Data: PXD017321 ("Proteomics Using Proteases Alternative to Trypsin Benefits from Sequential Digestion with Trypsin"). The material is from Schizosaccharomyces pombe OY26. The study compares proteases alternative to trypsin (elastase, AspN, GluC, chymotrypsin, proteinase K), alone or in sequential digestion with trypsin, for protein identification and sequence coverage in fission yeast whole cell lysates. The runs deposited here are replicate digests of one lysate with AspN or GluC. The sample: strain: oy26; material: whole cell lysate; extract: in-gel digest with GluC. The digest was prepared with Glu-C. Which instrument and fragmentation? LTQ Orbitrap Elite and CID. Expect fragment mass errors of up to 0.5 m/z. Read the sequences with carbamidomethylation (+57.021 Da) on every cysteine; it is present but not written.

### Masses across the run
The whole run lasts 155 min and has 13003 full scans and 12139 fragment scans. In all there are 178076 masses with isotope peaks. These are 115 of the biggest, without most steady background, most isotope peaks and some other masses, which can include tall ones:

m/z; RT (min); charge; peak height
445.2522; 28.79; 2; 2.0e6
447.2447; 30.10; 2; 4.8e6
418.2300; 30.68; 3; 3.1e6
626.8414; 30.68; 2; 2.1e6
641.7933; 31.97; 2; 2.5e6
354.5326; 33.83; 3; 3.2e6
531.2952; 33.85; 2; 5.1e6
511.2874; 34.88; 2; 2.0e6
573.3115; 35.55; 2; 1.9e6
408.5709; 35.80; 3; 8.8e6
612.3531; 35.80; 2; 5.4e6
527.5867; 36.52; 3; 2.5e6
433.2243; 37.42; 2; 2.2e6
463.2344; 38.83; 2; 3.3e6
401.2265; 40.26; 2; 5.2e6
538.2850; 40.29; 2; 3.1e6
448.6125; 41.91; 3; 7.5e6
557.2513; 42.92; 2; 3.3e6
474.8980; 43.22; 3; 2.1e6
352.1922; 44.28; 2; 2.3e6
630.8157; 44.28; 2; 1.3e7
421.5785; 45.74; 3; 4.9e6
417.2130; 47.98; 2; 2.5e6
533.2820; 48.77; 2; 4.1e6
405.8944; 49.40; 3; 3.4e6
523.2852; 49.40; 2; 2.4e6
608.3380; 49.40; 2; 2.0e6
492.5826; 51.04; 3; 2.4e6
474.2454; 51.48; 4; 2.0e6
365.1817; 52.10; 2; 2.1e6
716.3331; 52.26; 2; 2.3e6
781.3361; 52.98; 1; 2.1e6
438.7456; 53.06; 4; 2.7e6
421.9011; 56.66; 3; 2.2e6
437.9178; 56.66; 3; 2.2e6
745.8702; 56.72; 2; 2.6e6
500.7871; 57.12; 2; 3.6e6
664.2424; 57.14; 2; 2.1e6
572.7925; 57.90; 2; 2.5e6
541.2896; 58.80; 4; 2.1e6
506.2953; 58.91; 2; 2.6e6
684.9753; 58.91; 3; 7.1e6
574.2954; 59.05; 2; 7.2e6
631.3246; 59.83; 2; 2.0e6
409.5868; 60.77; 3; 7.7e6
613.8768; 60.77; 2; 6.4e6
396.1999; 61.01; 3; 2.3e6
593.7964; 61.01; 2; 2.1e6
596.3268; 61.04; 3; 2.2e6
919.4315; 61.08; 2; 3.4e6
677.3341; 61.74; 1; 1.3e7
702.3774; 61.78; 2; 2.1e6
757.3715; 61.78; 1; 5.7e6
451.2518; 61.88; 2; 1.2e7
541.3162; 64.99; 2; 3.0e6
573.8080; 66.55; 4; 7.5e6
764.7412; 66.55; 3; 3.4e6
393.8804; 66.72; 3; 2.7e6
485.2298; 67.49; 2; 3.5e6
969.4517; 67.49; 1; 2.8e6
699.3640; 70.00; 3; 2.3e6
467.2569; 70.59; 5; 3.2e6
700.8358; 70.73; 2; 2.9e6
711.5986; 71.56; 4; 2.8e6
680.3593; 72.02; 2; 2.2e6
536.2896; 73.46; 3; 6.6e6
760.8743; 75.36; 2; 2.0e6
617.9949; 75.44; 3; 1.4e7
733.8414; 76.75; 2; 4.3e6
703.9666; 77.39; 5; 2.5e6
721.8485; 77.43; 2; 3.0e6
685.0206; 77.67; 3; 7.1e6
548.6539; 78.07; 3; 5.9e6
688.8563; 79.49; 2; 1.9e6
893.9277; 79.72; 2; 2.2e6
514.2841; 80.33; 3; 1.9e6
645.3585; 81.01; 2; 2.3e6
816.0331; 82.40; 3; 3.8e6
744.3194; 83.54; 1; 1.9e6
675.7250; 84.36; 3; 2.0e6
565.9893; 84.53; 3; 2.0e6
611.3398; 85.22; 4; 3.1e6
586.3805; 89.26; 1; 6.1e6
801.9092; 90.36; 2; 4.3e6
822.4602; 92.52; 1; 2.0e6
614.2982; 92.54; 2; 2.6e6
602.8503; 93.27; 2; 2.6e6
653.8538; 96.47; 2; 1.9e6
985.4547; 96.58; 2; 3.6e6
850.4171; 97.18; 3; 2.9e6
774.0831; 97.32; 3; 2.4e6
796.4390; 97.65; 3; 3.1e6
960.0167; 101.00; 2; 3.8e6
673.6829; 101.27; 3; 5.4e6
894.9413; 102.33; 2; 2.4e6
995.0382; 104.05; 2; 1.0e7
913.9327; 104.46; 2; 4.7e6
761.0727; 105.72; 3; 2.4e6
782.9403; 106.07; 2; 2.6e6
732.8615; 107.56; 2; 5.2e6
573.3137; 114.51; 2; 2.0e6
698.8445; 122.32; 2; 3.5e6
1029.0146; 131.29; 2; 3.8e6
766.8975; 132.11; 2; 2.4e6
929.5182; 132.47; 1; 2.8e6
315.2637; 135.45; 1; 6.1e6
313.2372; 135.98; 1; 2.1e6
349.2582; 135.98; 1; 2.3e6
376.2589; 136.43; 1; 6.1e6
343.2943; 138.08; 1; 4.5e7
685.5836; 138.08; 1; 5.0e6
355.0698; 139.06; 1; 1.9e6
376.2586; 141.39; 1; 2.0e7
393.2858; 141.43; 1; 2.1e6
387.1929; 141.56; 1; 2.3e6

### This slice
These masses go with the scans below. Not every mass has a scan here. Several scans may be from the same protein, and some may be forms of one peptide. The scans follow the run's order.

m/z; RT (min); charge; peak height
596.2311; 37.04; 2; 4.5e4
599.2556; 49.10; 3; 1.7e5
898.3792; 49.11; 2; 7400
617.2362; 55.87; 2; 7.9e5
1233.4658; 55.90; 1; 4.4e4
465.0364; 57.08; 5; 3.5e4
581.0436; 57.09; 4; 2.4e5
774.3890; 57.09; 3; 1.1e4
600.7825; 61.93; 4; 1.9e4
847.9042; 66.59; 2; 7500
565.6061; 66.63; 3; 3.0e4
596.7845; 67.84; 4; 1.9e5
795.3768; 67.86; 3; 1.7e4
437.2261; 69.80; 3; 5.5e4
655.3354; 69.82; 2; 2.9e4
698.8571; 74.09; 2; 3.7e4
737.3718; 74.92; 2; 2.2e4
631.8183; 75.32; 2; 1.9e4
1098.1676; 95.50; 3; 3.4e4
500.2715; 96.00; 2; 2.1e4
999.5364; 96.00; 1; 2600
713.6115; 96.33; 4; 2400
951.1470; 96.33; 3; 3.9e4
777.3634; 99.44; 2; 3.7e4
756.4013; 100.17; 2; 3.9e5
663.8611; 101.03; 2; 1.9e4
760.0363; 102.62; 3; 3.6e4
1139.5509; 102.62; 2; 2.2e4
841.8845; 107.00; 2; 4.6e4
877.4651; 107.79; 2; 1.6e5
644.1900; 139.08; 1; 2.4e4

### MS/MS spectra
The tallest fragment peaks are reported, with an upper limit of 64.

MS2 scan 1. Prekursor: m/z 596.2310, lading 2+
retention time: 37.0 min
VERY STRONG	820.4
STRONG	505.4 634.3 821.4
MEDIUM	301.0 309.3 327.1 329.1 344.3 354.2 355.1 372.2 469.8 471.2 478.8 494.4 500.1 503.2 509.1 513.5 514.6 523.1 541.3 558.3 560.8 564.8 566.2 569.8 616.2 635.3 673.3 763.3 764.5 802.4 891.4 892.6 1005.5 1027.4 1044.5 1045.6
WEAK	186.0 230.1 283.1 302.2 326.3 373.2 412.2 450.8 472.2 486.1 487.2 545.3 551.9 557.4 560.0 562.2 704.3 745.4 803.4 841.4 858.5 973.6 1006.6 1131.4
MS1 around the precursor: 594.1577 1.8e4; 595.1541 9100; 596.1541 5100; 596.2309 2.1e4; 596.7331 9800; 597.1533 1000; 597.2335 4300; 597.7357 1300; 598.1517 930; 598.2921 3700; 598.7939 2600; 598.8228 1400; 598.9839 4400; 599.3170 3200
Assignment: ADNAGEYHDAE (prob. 0.99)
Protein: Plasma membrane ATPase 1 (pma1, P09627)
Explained peaks: b(3)-H2O+ 283.1; b(3)+ 301.0; a(4)+ 344.3; b(4)-H2O+ 354.2; b(4)-NH3+ 355.1; b(4)+ 372.2; b(4)+ M+1 373.2; b(5)-NH3+ 412.2; y(4)+ 471.2; y(4)+ M+1 472.2; y(9)++ 503.2; b(6)-NH3+ 541.3; b(6)+ 558.3; y(10)++ 560.8; y(5)-H2O+ 616.2; y(5)+ 634.3; y(5)+ M+1 635.3; b(7)-NH3+ 704.3; y(6)-H2O+ 745.4; y(6)+ 763.3; y(7)-H2O+ 802.4; y(7)-H2O+ M+1 803.4; y(7)+ 820.4; y(7)+ M+1 821.4; b(8)-NH3+ 841.4; b(8)+ 858.5; y(8)+ 891.4; y(9)+ 1005.5; y(9)+ M+1 1006.6; b(10)-NH3+ 1027.4; b(10)+ 1044.5; b(10)+ M+1 1045.6

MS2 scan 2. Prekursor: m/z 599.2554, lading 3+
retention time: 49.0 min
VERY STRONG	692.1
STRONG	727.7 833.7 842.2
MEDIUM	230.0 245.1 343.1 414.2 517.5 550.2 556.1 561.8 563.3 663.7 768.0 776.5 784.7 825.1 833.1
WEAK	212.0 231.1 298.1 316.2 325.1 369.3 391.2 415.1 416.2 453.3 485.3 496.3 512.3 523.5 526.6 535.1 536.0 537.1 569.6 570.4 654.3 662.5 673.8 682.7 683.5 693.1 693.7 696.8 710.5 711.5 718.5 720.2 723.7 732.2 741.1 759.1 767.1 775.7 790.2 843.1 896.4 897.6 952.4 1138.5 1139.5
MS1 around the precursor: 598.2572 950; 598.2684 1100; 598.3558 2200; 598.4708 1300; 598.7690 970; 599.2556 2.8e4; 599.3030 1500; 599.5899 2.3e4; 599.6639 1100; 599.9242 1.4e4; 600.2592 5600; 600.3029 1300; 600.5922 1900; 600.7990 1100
Assignment: [Acetyl]-ADNAGEYHDAEKHAPE (prob. 0.99)
Protein: Plasma membrane ATPase 1 (pma1, P09627)
Explained peaks: y(2)+ 245.1; y(3)-H2O+ 298.1; b(3)+ 343.1; b(4)+ 414.2; b(4)+ M+1 415.1; y(15)+++ 561.8; y(5)-H2O+ 563.3; y(12)++ 692.1; y(13)++ 727.7; b(14)++ 776.5; y(14)++ 784.7; b(15)++ 825.1; y(15)-NH3++ 833.7; y(15)++ 842.2; y(8)+ 896.4

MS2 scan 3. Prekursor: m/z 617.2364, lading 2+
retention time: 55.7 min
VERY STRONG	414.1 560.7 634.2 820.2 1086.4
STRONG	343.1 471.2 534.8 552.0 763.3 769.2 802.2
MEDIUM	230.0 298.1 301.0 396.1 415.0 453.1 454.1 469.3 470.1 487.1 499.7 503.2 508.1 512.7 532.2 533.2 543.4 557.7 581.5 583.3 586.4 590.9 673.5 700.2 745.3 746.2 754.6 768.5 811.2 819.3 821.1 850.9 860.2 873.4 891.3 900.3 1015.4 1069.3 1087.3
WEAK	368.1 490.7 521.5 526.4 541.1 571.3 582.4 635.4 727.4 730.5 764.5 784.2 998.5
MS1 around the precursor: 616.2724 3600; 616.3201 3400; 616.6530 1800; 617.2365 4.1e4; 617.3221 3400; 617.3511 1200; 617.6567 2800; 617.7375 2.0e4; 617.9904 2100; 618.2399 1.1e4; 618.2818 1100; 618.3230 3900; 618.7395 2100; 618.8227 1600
Against scan 1, the neutral mass is about 42.01 Da heavier. Recurring here: that scan's y(5)+, y(6)+, y(7)+, y(8)+, y(9)++ and y(10)++. Shifted by that mass: that scan's b(3)+ to 343.1, b(4)+ to 414.1, b(8)+ to 900.3, b(10)+ to 1086.4.
Assignment: [Acetyl]-ADNAGEYHDAE (prob. 0.99)
Protein: Plasma membrane ATPase 1 (pma1, P09627)
Explained peaks: b(3)+ 343.1; b(4)-H2O+ 396.1; b(4)+ 414.1; b(4)+ M+1 415.0; y(4)+ or b(5)+ 471.2; y(9)++ 503.2; b(9)++ 508.1; y(10)++ 560.7; b(6)-NH3+ 583.3; y(5)+ 634.2; y(5)+ M+1 635.4; b(7)-H2O+ or y(6)-H2O+ 745.3; y(6)+ 763.3; y(7)+ 820.2; y(7)+ M+1 821.1; y(8)-H2O+ 873.4; y(8)+ 891.3; b(8)+ 900.3; b(9)+ 1015.4; b(10)-NH3+ 1069.3; b(10)+ 1086.4; b(10)+ M+1 1087.3

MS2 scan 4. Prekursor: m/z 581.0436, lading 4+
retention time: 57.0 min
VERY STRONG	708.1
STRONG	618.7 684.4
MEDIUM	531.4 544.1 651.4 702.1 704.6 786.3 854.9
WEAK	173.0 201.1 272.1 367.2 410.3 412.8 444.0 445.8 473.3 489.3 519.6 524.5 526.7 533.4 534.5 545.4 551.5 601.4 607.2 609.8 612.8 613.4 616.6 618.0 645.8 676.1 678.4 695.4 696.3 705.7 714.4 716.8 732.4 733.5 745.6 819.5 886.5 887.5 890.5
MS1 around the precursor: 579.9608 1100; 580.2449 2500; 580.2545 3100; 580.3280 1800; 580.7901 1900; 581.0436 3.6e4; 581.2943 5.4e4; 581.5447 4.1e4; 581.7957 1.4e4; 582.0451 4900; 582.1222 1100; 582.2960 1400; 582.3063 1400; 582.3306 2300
Assignment: SLAVDKHYGDPTFASSGVKRGE (prob. 0.99)
Protein: Plasma membrane ATPase 1 (pma1, P09627)
Explained peaks: a(2)+ 173.0; b(2)+ 201.1; y(12)+++ 412.8; y(10)++ 519.6; b(10)++ 544.1; y(17)+++ 612.8; y(12)++ 618.7; y(18)+++ 651.4; y(19)+++ 684.4; y(14)++ 704.6; y(20)+++ or b(13)-NH3++ 708.1; y(7)+ 732.4; b(7)-H2O+ 733.5; y(15)++ or b(15)-H2O++ 786.3; y(8)+ 819.5; a(8)+ 886.5; y(9)+ 890.5

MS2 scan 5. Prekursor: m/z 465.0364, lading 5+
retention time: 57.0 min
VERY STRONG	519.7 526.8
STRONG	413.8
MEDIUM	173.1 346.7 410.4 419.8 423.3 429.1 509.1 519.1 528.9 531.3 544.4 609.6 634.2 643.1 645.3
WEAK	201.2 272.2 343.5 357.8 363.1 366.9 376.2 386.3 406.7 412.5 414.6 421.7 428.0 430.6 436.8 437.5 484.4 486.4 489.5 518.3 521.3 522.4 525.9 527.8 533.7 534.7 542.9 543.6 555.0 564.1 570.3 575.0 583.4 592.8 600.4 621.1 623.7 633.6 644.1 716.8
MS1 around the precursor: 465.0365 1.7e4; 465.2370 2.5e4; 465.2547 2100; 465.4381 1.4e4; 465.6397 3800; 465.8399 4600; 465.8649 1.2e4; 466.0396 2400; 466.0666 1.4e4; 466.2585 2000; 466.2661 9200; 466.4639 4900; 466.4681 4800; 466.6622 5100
Assignment: SLAVDKHYGDPTFASSGVKRGE (prob. 0.99)
Protein: Plasma membrane ATPase 1 (pma1, P09627)
Explained peaks: a(2)+ 173.1; b(2)+ 201.2; y(8)++ 410.4; y(10)++ 519.7; b(12)-H2O++ or b(12)-NH3++ 634.2; b(12)++ 643.1; y(6)+ 645.3

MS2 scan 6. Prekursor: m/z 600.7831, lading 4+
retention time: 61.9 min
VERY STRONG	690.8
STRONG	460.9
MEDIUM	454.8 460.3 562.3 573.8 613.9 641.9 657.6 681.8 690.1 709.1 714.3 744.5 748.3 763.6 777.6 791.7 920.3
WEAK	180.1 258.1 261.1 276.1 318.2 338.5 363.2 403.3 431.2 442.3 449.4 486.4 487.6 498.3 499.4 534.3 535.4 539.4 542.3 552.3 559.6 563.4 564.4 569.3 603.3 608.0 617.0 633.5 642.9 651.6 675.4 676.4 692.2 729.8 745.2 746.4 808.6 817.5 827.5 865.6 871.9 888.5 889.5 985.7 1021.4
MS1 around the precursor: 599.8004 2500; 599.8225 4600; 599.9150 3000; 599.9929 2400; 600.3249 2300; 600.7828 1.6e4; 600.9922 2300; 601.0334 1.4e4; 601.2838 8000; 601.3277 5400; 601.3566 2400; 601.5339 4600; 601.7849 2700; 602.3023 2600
Assignment: IM[Oxidation]GIMPCSDPPRHDTARTISE (prob. 0.98)
Protein: Plasma membrane ATPase 1 (pma1, P09627)
Explained peaks: b(2)+ 261.1; b(3)+ 318.2; y(4)+ 449.4; y(12)+++ 460.9; b(5)+ 562.3; b(5)+ M+1 563.4; y(16)+++ 613.9; y(11)++ 641.9; y(17)+++ 657.6; y(6)+ 676.4; y(12)-H2O++ or y(12)-NH3++ 681.8; y(12)++ 690.8; y(7)+ 777.6; y(14)++ 791.7; y(16)++ 920.3; y(17)++ 985.7; b(9)+ 1021.4

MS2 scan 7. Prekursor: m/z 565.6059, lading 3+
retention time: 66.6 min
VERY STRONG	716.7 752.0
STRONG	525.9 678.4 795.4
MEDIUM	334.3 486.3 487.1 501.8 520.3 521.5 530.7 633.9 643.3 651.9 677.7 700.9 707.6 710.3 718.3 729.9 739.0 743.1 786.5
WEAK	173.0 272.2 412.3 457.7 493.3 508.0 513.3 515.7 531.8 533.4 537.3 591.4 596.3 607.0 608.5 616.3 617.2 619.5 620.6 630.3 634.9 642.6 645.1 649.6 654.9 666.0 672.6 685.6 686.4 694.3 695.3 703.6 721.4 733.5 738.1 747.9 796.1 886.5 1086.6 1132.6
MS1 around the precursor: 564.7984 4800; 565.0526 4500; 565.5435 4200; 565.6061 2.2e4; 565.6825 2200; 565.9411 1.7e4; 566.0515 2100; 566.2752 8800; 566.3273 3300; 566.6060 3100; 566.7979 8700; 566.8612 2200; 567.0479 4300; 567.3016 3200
Assignment: SLAVDKHYGDPTFASS (prob. 0.99)
Protein: Plasma membrane ATPase 1 (pma1, P09627)
Explained peaks: a(2)+ 173.0; b(3)+ 272.2; b(8)++ 457.7; b(15)+++ or y(15)-H2O+++ 530.7; y(6)-H2O+ 591.4; b(12)++ 643.3; b(13)++ 716.7; y(14)-H2O++ 739.0; y(14)++ 747.9; b(14)++ 752.0; b(15)++ or y(15)-H2O++ 795.4; b(10)+ 1086.6

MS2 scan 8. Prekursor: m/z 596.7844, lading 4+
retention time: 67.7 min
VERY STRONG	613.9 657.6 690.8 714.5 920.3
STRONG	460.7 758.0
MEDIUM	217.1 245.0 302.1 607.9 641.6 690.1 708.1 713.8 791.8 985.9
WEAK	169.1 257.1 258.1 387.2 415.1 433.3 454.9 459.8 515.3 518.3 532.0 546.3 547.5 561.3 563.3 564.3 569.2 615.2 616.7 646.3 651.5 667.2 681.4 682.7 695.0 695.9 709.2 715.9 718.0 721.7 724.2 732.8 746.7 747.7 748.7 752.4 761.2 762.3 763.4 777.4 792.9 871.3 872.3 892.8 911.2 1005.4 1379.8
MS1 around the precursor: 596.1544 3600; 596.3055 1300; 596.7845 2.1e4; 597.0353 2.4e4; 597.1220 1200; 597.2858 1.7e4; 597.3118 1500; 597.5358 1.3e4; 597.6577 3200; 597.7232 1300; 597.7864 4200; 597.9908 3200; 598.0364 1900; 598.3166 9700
Against scan 6, the neutral mass is about 15.99 Da lighter. Recurring here: that scan's y(7)+, y(12)++, y(12)+++, y(16)++, y(16)+++ and y(17)+++. Shifted by that mass: that scan's b(2)+ to 245.0, b(3)+ to 302.1, b(5)+ to 546.3, b(9)+ to 1005.4.
Assignment: IMGIMPCSDPPRHDTARTISE (prob. 0.99)
Protein: Plasma membrane ATPase 1 (pma1, P09627)
Explained peaks: b(2)+ 245.0; b(3)+ 302.1; a(4)+ 387.2; b(4)+ 415.1; y(12)+++ 460.7; y(9)++ 515.3; b(5)+ 546.3; y(16)+++ 613.9; y(17)+++ 657.6; y(12)-H2O++ 681.4; y(12)++ 690.8; y(19)+++ 714.5; y(20)+++ 758.0; y(7)+ 777.4; y(15)++ 871.3; b(8)-H2O+ 872.3; y(16)++ 920.3; b(9)+ 1005.4; y(12)+ 1379.8

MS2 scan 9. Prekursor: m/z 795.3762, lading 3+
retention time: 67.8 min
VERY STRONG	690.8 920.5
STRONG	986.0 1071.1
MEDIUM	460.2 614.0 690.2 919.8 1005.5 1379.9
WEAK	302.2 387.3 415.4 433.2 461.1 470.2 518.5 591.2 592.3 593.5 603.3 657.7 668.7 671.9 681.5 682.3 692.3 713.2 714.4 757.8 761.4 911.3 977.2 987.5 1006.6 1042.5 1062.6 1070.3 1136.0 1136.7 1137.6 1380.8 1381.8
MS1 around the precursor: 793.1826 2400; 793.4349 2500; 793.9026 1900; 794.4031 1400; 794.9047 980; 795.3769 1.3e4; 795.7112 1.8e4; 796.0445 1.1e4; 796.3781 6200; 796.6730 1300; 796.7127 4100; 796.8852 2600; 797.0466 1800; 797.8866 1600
Same neutral mass as scan 8, in a different charge state and at about the same time. Recurring here: scan 8's b(3)+, b(9)+, y(12)+, y(12)++, y(16)+++ and y(17)+++.
Assignment: IMGIMPCSDPPRHDTARTISE (prob. 0.90)
Protein: Plasma membrane ATPase 1 (pma1, P09627)
Explained peaks: b(3)+ 302.2; a(4)+ 387.3; b(11)-H2O++ 591.2; y(16)+++ 614.0; y(17)+++ 657.7; y(12)-H2O++ 681.5; y(12)++ 690.8; y(16)++ 919.8; b(9)+ 1005.5; b(9)+ M+1 1006.6; y(12)+ 1379.9; y(12)+ M+1 1380.8

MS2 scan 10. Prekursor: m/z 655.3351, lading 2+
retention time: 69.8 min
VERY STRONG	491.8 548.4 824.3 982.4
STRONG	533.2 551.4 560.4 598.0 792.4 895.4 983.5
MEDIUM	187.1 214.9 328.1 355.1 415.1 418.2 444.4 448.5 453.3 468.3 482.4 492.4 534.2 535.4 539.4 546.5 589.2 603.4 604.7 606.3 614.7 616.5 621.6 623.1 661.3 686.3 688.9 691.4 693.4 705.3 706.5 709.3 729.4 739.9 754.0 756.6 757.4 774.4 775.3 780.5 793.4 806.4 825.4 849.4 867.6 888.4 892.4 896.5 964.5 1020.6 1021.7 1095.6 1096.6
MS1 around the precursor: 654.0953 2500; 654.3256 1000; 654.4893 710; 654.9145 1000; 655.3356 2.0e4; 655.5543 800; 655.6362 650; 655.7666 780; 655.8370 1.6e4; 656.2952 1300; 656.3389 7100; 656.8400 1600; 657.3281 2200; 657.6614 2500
Assignment: DVLSAYKDKVGD (prob. 0.99)
Protein: Plasma membrane ATPase 1 (pma1, P09627)
Explained peaks: a(2)+ 187.1; b(2)+ 214.9; b(3)+ 328.1; b(4)+ 415.1; y(4)+ 418.2; b(5)-H2O+ 468.3; y(9)++ 491.8; y(5)+ 533.2; y(5)+ M+1 534.2; y(10)++ 548.4; b(10)-H2O++ 551.4; b(10)++ 560.4; y(11)++ 598.0; y(6)+ 661.3; y(7)-H2O+ 806.4; y(7)+ 824.3; y(7)+ M+1 825.4; b(8)+ 892.4; y(8)+ 895.4; y(8)+ M+1 896.5; y(9)-H2O+ 964.5; y(9)+ 982.4; y(9)+ M+1 983.5; b(9)+ 1020.6; b(9)+ M+1 1021.7; y(10)+ 1095.6; y(10)+ M+1 1096.6

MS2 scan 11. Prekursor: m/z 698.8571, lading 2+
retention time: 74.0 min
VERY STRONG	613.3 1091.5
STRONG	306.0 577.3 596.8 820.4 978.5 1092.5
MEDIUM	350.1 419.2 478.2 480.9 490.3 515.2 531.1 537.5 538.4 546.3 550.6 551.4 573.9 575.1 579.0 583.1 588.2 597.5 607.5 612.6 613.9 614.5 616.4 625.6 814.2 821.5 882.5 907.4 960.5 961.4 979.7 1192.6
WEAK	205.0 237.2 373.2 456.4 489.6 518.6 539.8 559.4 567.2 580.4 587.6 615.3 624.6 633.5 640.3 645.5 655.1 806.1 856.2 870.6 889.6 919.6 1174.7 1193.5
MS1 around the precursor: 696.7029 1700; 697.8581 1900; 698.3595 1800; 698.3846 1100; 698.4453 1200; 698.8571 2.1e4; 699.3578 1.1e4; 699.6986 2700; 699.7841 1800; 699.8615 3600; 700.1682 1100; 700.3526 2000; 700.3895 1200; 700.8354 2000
Assignment: VHLQVDQSAITGE (prob. 0.99)
Protein: Plasma membrane ATPase 1 (pma1, P09627)
Explained peaks: y(2)+ 205.0; b(2)+ 237.2; y(3)+ 306.0; b(3)+ 350.1; y(4)+ 419.2; b(4)+ 478.2; y(5)+ 490.3; y(6)+ or b(5)+ 577.3; b(11)++ 596.8; b(12)-H2O++ 616.4; y(8)+ or b(7)+ 820.4; b(8)+ 907.4; b(9)-H2O+ 960.5; b(9)+ 978.5; b(9)+ M+1 979.7; b(10)+ 1091.5; b(10)+ M+1 1092.5; b(11)+ 1192.6; b(11)+ M+1 1193.5

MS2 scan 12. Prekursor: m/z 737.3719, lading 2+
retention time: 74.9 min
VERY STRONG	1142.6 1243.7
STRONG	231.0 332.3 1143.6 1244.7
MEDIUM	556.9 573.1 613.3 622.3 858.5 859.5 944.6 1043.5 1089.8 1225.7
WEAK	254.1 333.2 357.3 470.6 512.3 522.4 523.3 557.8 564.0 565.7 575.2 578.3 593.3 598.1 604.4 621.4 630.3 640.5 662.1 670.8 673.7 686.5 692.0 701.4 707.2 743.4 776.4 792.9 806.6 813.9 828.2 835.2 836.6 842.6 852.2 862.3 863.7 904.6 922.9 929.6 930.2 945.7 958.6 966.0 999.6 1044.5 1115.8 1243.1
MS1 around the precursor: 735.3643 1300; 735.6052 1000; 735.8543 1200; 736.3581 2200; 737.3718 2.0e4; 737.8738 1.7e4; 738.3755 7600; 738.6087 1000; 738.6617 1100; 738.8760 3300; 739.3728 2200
Assignment: GTIICADGRVVTPD (prob. 0.99)
Protein: Plasma membrane ATPase 1 (pma1, P09627)
Explained peaks: y(2)+ 231.0; b(3)-H2O+ 254.1; y(3)+ 332.3; a(4)+ 357.3; y(5)-H2O+ 512.3; b(12)-H2O++ 613.3; b(12)++ 622.3; y(6)+ 686.5; y(7)+ 743.4; y(8)+ 858.5; y(9)+ 929.6; b(9)+ 944.6; b(9)+ M+1 945.7; b(10)+ 1043.5; b(10)+ M+1 1044.5; b(11)+ 1142.6; b(11)+ M+1 1143.6; b(12)-H2O+ 1225.7; b(12)+ 1243.7; b(12)+ M+1 1244.7

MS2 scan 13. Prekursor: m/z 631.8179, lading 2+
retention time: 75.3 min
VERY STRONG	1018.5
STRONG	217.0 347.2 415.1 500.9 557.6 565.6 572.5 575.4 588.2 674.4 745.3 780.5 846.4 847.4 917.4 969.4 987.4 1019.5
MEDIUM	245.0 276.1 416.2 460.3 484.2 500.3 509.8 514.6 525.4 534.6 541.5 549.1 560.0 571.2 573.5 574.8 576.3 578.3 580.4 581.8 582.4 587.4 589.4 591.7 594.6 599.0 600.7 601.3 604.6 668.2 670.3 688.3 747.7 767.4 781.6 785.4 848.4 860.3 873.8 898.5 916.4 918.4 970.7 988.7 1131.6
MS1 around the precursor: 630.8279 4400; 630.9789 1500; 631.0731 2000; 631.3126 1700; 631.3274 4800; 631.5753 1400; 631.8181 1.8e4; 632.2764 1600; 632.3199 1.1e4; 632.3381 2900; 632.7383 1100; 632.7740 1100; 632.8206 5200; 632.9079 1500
Assignment: MLTGDAVDIAKE (prob. 0.99)
Protein: Plasma membrane ATPase 1 (pma1, P09627)
Explained peaks: a(2)+ 217.0; b(2)+ 245.0; y(2)+ 276.1; y(3)+ 347.2; y(4)+ 460.3; b(5)-H2O+ 500.3; y(10)++ 509.8; b(6)-H2O+ 571.2; y(5)+ 575.4; y(5)+ M+1 576.3; b(7)-H2O+ 670.3; y(6)+ 674.4; b(7)+ 688.3; y(7)+ 745.3; y(8)+ 860.3; b(9)-H2O+ 898.5; b(9)+ 916.4; y(9)+ 917.4; y(9)+ M+1 918.4; b(10)-H2O+ 969.4; b(10)+ 987.4; y(10)+ 1018.5; y(10)+ M+1 1019.5; y(11)+ 1131.6

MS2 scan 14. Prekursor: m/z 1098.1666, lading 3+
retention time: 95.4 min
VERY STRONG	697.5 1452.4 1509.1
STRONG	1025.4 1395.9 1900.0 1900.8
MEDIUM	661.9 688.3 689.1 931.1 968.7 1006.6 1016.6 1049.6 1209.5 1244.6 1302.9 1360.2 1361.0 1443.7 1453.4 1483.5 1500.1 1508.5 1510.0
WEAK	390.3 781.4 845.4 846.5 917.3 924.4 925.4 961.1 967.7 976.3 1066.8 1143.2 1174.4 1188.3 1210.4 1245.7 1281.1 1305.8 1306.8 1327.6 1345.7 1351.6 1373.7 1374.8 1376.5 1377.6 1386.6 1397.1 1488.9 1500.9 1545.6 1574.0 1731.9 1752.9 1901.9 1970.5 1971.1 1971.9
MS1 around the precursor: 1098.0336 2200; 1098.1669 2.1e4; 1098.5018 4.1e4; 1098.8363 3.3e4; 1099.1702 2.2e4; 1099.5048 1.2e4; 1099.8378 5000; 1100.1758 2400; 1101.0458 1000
Assignment: QQAPPPQQPAHAAAPAQDDEPDDDIDALIEE (prob. 0.99)
Protein: Plasma membrane ATPase 1 (pma1, P09627)
Explained peaks: y(3)+ 390.3; b(13)++ 661.9; b(14)-H2O++ 688.3; b(14)++ 697.5; b(16)++ 781.4; b(17)++ 845.4; y(8)+ 917.3; b(20)++ 1025.4; y(23)++ 1209.5; y(11)+ 1244.6; y(11)+ M+1 1245.7; b(25)++ 1302.9; b(13)-NH3+ 1305.8; b(13)-NH3+ M+1 1306.8; b(26)++ 1360.2; y(12)+ 1373.7; b(27)++ 1395.9; b(28)++ 1452.4; y(28)++ 1483.5; b(29)++ 1509.1; y(17)+ 1900.0; y(17)+ M+1 1900.8

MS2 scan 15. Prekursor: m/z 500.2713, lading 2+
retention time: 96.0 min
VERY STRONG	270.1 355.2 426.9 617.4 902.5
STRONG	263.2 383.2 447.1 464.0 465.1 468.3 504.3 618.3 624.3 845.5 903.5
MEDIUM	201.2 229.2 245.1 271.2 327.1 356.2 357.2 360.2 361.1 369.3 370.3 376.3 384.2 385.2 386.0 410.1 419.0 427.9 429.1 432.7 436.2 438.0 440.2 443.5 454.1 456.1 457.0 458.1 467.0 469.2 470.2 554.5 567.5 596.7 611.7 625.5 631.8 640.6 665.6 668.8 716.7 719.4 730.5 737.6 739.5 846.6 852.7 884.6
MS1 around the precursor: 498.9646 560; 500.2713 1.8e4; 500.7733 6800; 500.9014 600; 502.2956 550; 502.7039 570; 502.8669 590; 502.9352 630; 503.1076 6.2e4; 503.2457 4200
Assignment: PGDILKLDE (prob. 0.99)
Protein: Plasma membrane ATPase 1 (pma1, P09627)
Explained peaks: y(2)-H2O+ 245.1; y(2)+ 263.2; b(3)+ 270.1; y(3)+ 376.3; b(4)+ 383.2; b(4)+ M+1 384.2; b(8)++ 426.9; y(4)+ 504.3; y(5)+ 617.4; y(5)+ M+1 618.3; b(6)+ 624.3; b(6)+ M+1 625.5; b(7)-H2O+ 719.4; y(6)+ 730.5; b(7)+ 737.6; y(7)+ 845.5; y(7)+ M+1 846.6; y(8)-H2O+ 884.6; y(8)+ 902.5; y(8)+ M+1 903.5

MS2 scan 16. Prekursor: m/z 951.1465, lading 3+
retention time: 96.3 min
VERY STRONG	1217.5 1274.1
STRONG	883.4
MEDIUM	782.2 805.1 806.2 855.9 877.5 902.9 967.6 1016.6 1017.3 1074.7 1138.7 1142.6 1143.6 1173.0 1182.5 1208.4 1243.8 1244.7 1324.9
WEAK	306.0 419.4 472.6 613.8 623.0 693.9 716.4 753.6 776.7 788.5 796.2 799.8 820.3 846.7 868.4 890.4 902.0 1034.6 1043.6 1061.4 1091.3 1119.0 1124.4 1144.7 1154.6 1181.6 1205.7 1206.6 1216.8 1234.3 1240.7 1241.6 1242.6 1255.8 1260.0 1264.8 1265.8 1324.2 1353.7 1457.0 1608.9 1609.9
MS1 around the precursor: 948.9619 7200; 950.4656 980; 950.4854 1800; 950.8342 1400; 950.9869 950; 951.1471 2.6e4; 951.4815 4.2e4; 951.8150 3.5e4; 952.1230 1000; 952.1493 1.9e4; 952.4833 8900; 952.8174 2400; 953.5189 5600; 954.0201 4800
Against scan 12, the neutral mass is about 1377.69 Da heavier. Shared peaks include that scan's b(10)+, b(11)+ and b(12)+. Shifted by that mass: scan 12's y(2)+ to 1608.9 (y(15)+ here).
Assignment: GTIICADGRVVTPDVHLQVDQSAITGE (prob. 0.99)
Protein: Plasma membrane ATPase 1 (pma1, P09627)
Explained peaks: y(4)+ 419.4; b(22)-H2O+++ 782.2; b(8)+ 788.5; y(15)++ 805.1; y(16)++ 855.9; b(25)+++ 883.4; b(19)++ 1016.6; b(10)+ 1043.6; b(11)+ 1142.6; b(11)+ M+1 1143.6; b(22)-H2O++ 1173.0; b(23)-H2O++ 1208.4; b(23)++ 1217.5; y(23)++ 1234.3; b(12)+ 1243.8; b(12)+ M+1 1244.7; b(24)++ 1274.1; y(15)+ 1608.9; y(15)+ M+1 1609.9

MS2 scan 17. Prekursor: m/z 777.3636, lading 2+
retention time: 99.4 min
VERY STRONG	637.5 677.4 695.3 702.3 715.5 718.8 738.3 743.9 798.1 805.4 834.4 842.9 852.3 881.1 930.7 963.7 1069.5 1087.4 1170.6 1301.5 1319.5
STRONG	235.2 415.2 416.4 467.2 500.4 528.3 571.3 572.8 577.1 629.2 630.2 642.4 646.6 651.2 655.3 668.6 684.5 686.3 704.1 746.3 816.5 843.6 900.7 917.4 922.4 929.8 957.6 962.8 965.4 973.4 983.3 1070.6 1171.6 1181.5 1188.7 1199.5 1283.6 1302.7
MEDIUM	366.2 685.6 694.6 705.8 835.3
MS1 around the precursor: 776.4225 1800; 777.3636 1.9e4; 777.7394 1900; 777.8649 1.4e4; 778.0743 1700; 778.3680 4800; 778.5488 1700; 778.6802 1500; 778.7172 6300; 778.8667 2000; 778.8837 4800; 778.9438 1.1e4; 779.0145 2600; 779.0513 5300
Assignment: LLQTDMNTGLTMSE (prob. 0.99)
Protein: Plasma membrane ATPase 1 (pma1, P09627)
Explained peaks: y(2)+ 235.2; y(3)+ 366.2; y(4)+ 467.2; b(5)+ 571.3; b(6)+ 702.3; y(7)+ 738.3; b(7)+ 816.5; y(8)+ 852.3; b(8)+ 917.4; y(9)+ 983.3; b(10)-H2O+ 1069.5; b(10)-H2O+ M+1 1070.6; b(10)+ 1087.4; b(11)-H2O+ 1170.6; b(11)-H2O+ M+1 1171.6; y(11)-H2O+ 1181.5; b(11)+ 1188.7; y(11)+ 1199.5; b(12)+ 1319.5

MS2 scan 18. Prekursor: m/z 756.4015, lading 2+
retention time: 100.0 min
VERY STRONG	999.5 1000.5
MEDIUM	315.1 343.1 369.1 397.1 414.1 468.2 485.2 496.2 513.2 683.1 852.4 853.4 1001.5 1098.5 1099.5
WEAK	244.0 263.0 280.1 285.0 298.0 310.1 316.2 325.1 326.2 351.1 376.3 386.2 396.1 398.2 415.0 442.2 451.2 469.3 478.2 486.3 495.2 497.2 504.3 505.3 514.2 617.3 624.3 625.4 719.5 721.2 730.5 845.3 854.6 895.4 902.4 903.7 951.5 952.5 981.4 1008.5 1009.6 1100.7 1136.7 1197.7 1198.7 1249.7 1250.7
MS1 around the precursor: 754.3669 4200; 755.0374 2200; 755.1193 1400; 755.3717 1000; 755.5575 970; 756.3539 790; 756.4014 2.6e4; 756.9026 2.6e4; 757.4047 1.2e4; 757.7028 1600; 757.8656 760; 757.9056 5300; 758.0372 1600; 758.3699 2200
Relative to scan 15, the neutral mass is about 512.26 Da heavier. Shared peaks include that scan's y(2)+, y(4)+, y(5)+, y(6)+ and y(8)+. Shifted by that mass: scan 15's b(4)+ to 895.4 (b(9)+ here), b(7)+ to 1249.7 (b(12)+ here).
Assignment: ANEVVPGDILKLDE (prob. 0.99)
Protein: Plasma membrane ATPase 1 (pma1, P09627)
Explained peaks: y(2)+ 263.0; b(3)-NH3+ 298.0; b(3)+ 315.1; a(4)+ 386.2; b(4)-H2O+ 396.1; b(4)-NH3+ 397.1; b(4)-NH3+ M+1 398.2; b(4)+ 414.1; b(4)+ M+1 415.0; a(5)+ 485.2; b(5)-H2O+ 495.2; b(5)-NH3+ 496.2; b(5)-NH3+ M+1 497.2; y(4)+ 504.3; y(4)+ M+1 505.3; b(5)+ 513.2; b(5)+ M+1 514.2; y(5)+ 617.3; y(6)+ 730.5; b(9)+ 895.4; y(8)+ 902.4; y(9)+ 999.5; y(9)+ M+1 1000.5; b(10)+ 1008.5; b(10)+ M+1 1009.6; y(10)+ 1098.5; y(10)+ M+1 1099.5; y(11)+ 1197.7; y(11)+ M+1 1198.7; b(12)+ 1249.7; b(12)+ M+1 1250.7

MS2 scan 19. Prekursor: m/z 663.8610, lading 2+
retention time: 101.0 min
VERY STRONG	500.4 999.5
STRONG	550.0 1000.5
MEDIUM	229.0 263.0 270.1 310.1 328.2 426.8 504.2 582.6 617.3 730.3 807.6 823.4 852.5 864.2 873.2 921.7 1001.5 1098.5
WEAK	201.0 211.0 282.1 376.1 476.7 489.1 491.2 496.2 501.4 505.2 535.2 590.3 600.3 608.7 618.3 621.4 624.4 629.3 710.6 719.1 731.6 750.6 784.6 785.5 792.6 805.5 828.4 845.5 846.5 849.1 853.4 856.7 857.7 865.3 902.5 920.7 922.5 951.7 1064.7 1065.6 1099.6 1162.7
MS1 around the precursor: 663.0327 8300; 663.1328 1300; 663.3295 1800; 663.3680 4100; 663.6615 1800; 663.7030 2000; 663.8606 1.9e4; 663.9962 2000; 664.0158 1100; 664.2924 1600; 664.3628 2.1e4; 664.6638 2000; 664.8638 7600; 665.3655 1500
Relative to scan 18, the neutral mass is about 185.08 Da lighter. The peaks in common include scan 18's y(2)+, y(4)+, y(5)+, y(6)+, y(8)+, y(9)+ and y(10)+. Shifted by that mass: scan 18's b(4)+ to 229.0 (b(2)+ here), b(5)+ to 328.2 (b(3)+ here), b(10)+ to 823.4 (b(8)+ here), b(12)+ to 1064.7 (b(10)+ here).
Assignment: EVVPGDILKLDE (prob. 0.99)
Protein: Plasma membrane ATPase 1 (pma1, P09627)
Explained peaks: b(2)+ 229.0; y(2)+ 263.0; b(3)-H2O+ 310.1; b(3)+ 328.2; y(3)+ 376.1; y(9)++ 500.4; y(4)+ 504.2; y(4)+ M+1 505.2; y(10)++ 550.0; y(5)-NH3+ 600.3; y(5)+ 617.3; y(5)+ M+1 618.3; y(6)+ 730.3; b(8)-H2O+ 805.5; b(8)+ 823.4; y(7)-NH3+ 828.4; y(7)+ 845.5; y(8)+ 902.5; y(9)+ 999.5; y(9)+ M+1 1000.5; b(10)+ 1064.7; b(10)+ M+1 1065.6; y(10)+ 1098.5; y(10)+ M+1 1099.6

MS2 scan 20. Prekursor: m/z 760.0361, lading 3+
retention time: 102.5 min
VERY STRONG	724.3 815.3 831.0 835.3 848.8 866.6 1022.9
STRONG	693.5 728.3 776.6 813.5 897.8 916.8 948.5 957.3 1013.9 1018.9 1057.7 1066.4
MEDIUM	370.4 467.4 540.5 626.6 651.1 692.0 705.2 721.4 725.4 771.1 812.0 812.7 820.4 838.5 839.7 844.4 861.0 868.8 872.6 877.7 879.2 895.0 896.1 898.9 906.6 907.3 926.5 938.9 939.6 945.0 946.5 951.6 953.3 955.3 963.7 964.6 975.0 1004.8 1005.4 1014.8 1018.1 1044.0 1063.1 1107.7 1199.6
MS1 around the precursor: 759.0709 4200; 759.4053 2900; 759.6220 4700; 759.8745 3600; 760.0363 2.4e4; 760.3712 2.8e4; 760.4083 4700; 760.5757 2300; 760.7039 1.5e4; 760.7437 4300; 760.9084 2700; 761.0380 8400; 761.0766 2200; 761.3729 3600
Assignment: AKAVPEELLQTDMNTGLTMSE (prob. 0.99)
Protein: Plasma membrane ATPase 1 (pma1, P09627)
Explained peaks: b(4)+ 370.4; b(10)++ 540.5; b(14)++ 771.1; b(8)-H2O+ 820.4; b(8)+ 838.5; b(17)++ 906.6; b(9)+ 951.6; b(18)++ 957.3; b(19)++ 1022.9; b(20)++ 1066.4; y(11)+ 1199.6

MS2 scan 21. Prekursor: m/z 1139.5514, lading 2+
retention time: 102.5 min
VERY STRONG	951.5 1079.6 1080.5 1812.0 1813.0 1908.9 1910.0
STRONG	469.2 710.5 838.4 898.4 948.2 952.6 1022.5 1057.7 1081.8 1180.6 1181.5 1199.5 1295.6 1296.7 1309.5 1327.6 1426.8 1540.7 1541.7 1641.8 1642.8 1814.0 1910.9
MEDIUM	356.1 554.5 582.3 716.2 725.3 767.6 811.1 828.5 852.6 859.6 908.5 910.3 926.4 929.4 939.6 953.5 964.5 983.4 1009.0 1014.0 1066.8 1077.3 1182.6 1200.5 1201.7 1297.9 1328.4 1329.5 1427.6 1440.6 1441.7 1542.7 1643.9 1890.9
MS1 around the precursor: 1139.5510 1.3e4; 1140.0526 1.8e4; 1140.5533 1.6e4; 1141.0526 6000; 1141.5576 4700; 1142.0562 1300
The same neutral mass as scan 20, in a different charge state and at about the same time. The peaks in common include scan 20's b(8)+, b(9)+, b(19)++ and y(11)+.
Assignment: AKAVPEELLQTDMNTGLTMSE (prob. 0.99)
Protein: Plasma membrane ATPase 1 (pma1, P09627)
Explained peaks: b(7)+ 725.3; b(8)+ 838.4; b(9)+ 951.5; b(9)+ M+1 952.6; y(9)+ 983.4; b(19)++ 1022.5; b(10)+ 1079.6; b(10)+ M+1 1080.5; b(11)+ 1180.6; b(11)+ M+1 1181.5; y(11)+ 1199.5; y(11)+ M+1 1200.5; b(12)+ 1295.6; b(12)+ M+1 1296.7; y(12)-H2O+ 1309.5; y(12)+ 1327.6; b(13)+ 1426.8; b(13)+ M+1 1427.6; y(13)+ 1440.6; y(13)+ M+1 1441.7; b(14)+ 1540.7; b(14)+ M+1 1541.7; b(15)+ 1641.8; b(15)+ M+1 1642.8; b(17)+ or y(16)+ 1812.0; y(17)-H2O+ 1890.9; y(17)+ 1908.9; y(17)+ M+1 1910.0

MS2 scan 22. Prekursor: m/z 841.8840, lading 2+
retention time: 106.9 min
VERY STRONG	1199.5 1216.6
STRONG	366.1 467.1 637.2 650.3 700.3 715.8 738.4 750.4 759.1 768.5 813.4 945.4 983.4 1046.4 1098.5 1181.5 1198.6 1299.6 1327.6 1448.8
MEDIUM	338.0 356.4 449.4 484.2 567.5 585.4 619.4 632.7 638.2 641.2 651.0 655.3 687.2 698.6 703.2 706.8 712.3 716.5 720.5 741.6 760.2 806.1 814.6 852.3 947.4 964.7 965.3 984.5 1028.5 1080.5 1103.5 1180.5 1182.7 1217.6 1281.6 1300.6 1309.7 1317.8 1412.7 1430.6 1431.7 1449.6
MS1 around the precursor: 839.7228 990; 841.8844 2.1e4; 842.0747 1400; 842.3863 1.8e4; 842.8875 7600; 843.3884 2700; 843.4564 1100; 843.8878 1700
Relative to scan 17, the neutral mass is about 129.04 Da heavier. The peaks in common include that scan's y(3)+, y(4)+, y(7)+, y(8)+, y(9)+ and y(11)+. Shifted by that mass: that scan's b(5)+ to 700.3 (b(6)+ here), b(7)+ to 945.4 (b(8)+ here), b(8)+ to 1046.4 (b(9)+ here), b(10)+ to 1216.6 (b(11)+ here), b(11)+ to 1317.8 (b(12)+ here).
Assignment: ELLQTDMNTGLTMSE (prob. 0.99)
Protein: Plasma membrane ATPase 1 (pma1, P09627)
Explained peaks: b(3)-H2O+ 338.0; b(3)+ 356.4; y(3)+ 366.1; y(4)+ 467.1; b(4)+ 484.2; b(5)+ 585.4; y(6)+ 637.2; y(6)+ M+1 638.2; b(6)+ 700.3; y(7)+ 738.4; b(7)-H2O+ 813.4; y(8)+ 852.3; b(8)+ 945.4; y(9)+ 983.4; y(9)+ M+1 984.5; b(9)-H2O+ 1028.5; b(9)+ 1046.4; y(10)+ 1098.5; b(10)+ 1103.5; b(11)-H2O+ 1198.6; y(11)+ 1199.5; b(11)+ 1216.6; b(11)+ M+1 1217.6; b(12)-H2O+ 1299.6; b(12)+ 1317.8; y(12)+ 1327.6; b(13)-H2O+ 1430.6; b(13)-H2O+ M+1 1431.7; b(13)+ 1448.8; b(13)+ M+1 1449.6

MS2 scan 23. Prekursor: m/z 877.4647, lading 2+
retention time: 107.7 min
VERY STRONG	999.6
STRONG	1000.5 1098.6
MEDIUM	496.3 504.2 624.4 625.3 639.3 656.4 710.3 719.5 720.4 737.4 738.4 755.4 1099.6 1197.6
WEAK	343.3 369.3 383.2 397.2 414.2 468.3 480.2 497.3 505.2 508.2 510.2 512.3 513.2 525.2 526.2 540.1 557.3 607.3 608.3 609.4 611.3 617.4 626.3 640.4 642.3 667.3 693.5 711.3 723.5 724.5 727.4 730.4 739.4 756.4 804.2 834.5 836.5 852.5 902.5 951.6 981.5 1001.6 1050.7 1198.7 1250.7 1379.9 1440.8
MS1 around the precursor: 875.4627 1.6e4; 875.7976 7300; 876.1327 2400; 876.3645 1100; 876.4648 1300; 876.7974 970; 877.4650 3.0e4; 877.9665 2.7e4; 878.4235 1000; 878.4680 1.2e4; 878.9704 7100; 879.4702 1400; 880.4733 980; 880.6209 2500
Relative to scan 18, this peptide measures about 242.13 Da heavier. The peaks in common include that scan's y(4)+, y(5)+, y(6)+, y(8)+, y(9)+, y(10)+ and y(11)+. Shifted by that mass: that scan's b(3)+ to 557.3 (b(5)+ here), b(4)+ to 656.4 (b(6)+ here), b(5)+ to 755.4 (b(7)+ here), b(10)+ to 1250.7 (b(12)+ here).
Assignment: LEANEVVPGDILKLDE (prob. 0.99)
Protein: Plasma membrane ATPase 1 (pma1, P09627)
Explained peaks: y(4)+ 504.2; y(4)+ M+1 505.2; b(5)-NH3+ 540.1; b(5)+ 557.3; y(5)+ 617.4; b(6)-NH3+ 639.3; b(6)-NH3+ M+1 640.4; b(6)+ 656.4; y(6)+ 730.4; b(7)-H2O+ 737.4; b(7)-NH3+ 738.4; b(7)-NH3+ M+1 739.4; b(7)+ 755.4; b(8)-H2O+ 834.5; b(8)+ 852.5; y(8)+ 902.5; y(9)-H2O+ 981.5; y(9)+ 999.6; y(9)+ M+1 1000.5; y(10)+ 1098.6; y(10)+ M+1 1099.6; y(11)+ 1197.6; y(11)+ M+1 1198.7; b(12)+ 1250.7; y(13)+ 1440.8

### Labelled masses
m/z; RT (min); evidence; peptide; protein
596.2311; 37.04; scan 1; ADNAGEYHDAE; pma1
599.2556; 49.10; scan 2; [Acetyl]-ADNAGEYHDAEKHAPE; pma1
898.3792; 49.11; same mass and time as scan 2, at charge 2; [Acetyl]-ADNAGEYHDAEKHAPE; pma1
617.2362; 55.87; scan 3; [Acetyl]-ADNAGEYHDAE; pma1
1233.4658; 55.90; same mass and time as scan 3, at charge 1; [Acetyl]-ADNAGEYHDAE; pma1
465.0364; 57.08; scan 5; SLAVDKHYGDPTFASSGVKRGE; pma1
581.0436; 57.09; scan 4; SLAVDKHYGDPTFASSGVKRGE; pma1
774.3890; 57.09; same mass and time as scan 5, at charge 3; SLAVDKHYGDPTFASSGVKRGE; pma1
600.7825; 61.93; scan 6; IM[Oxidation]GIMPCSDPPRHDTARTISE; pma1
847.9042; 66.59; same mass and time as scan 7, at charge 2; SLAVDKHYGDPTFASS; pma1
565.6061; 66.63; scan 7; SLAVDKHYGDPTFASS; pma1
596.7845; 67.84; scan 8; IMGIMPCSDPPRHDTARTISE; pma1
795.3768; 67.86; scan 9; IMGIMPCSDPPRHDTARTISE; pma1
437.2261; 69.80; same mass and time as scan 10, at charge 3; DVLSAYKDKVGD; pma1
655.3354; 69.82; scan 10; DVLSAYKDKVGD; pma1
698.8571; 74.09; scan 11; VHLQVDQSAITGE; pma1
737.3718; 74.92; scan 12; GTIICADGRVVTPD; pma1
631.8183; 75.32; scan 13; MLTGDAVDIAKE; pma1
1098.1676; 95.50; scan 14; QQAPPPQQPAHAAAPAQDDEPDDDIDALIEE; pma1
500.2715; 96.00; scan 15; PGDILKLDE; pma1
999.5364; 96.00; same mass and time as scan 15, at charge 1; PGDILKLDE; pma1
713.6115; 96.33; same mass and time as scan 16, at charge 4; GTIICADGRVVTPDVHLQVDQSAITGE; pma1
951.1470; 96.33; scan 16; GTIICADGRVVTPDVHLQVDQSAITGE; pma1
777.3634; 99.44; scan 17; LLQTDMNTGLTMSE; pma1
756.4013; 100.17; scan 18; ANEVVPGDILKLDE; pma1
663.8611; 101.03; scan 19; EVVPGDILKLDE; pma1
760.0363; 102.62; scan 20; AKAVPEELLQTDMNTGLTMSE; pma1
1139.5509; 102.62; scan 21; AKAVPEELLQTDMNTGLTMSE; pma1
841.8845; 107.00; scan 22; ELLQTDMNTGLTMSE; pma1
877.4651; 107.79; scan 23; LEANEVVPGDILKLDE; pma1
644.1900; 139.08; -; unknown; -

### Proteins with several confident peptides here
- Scans 1, 2, 3, 4, 5, 6, 7, 8, 9, 10, 11, 12, 13, 14, 15, 16, 17, 18, 19, 20, 21, 22 and 23: 18 peptides of Plasma membrane ATPase 1 (pma1, P09627). These scans cover residues 2-48, 70-90, 189-253, 491-502, 524-544 and 554-565 of its 919 residues.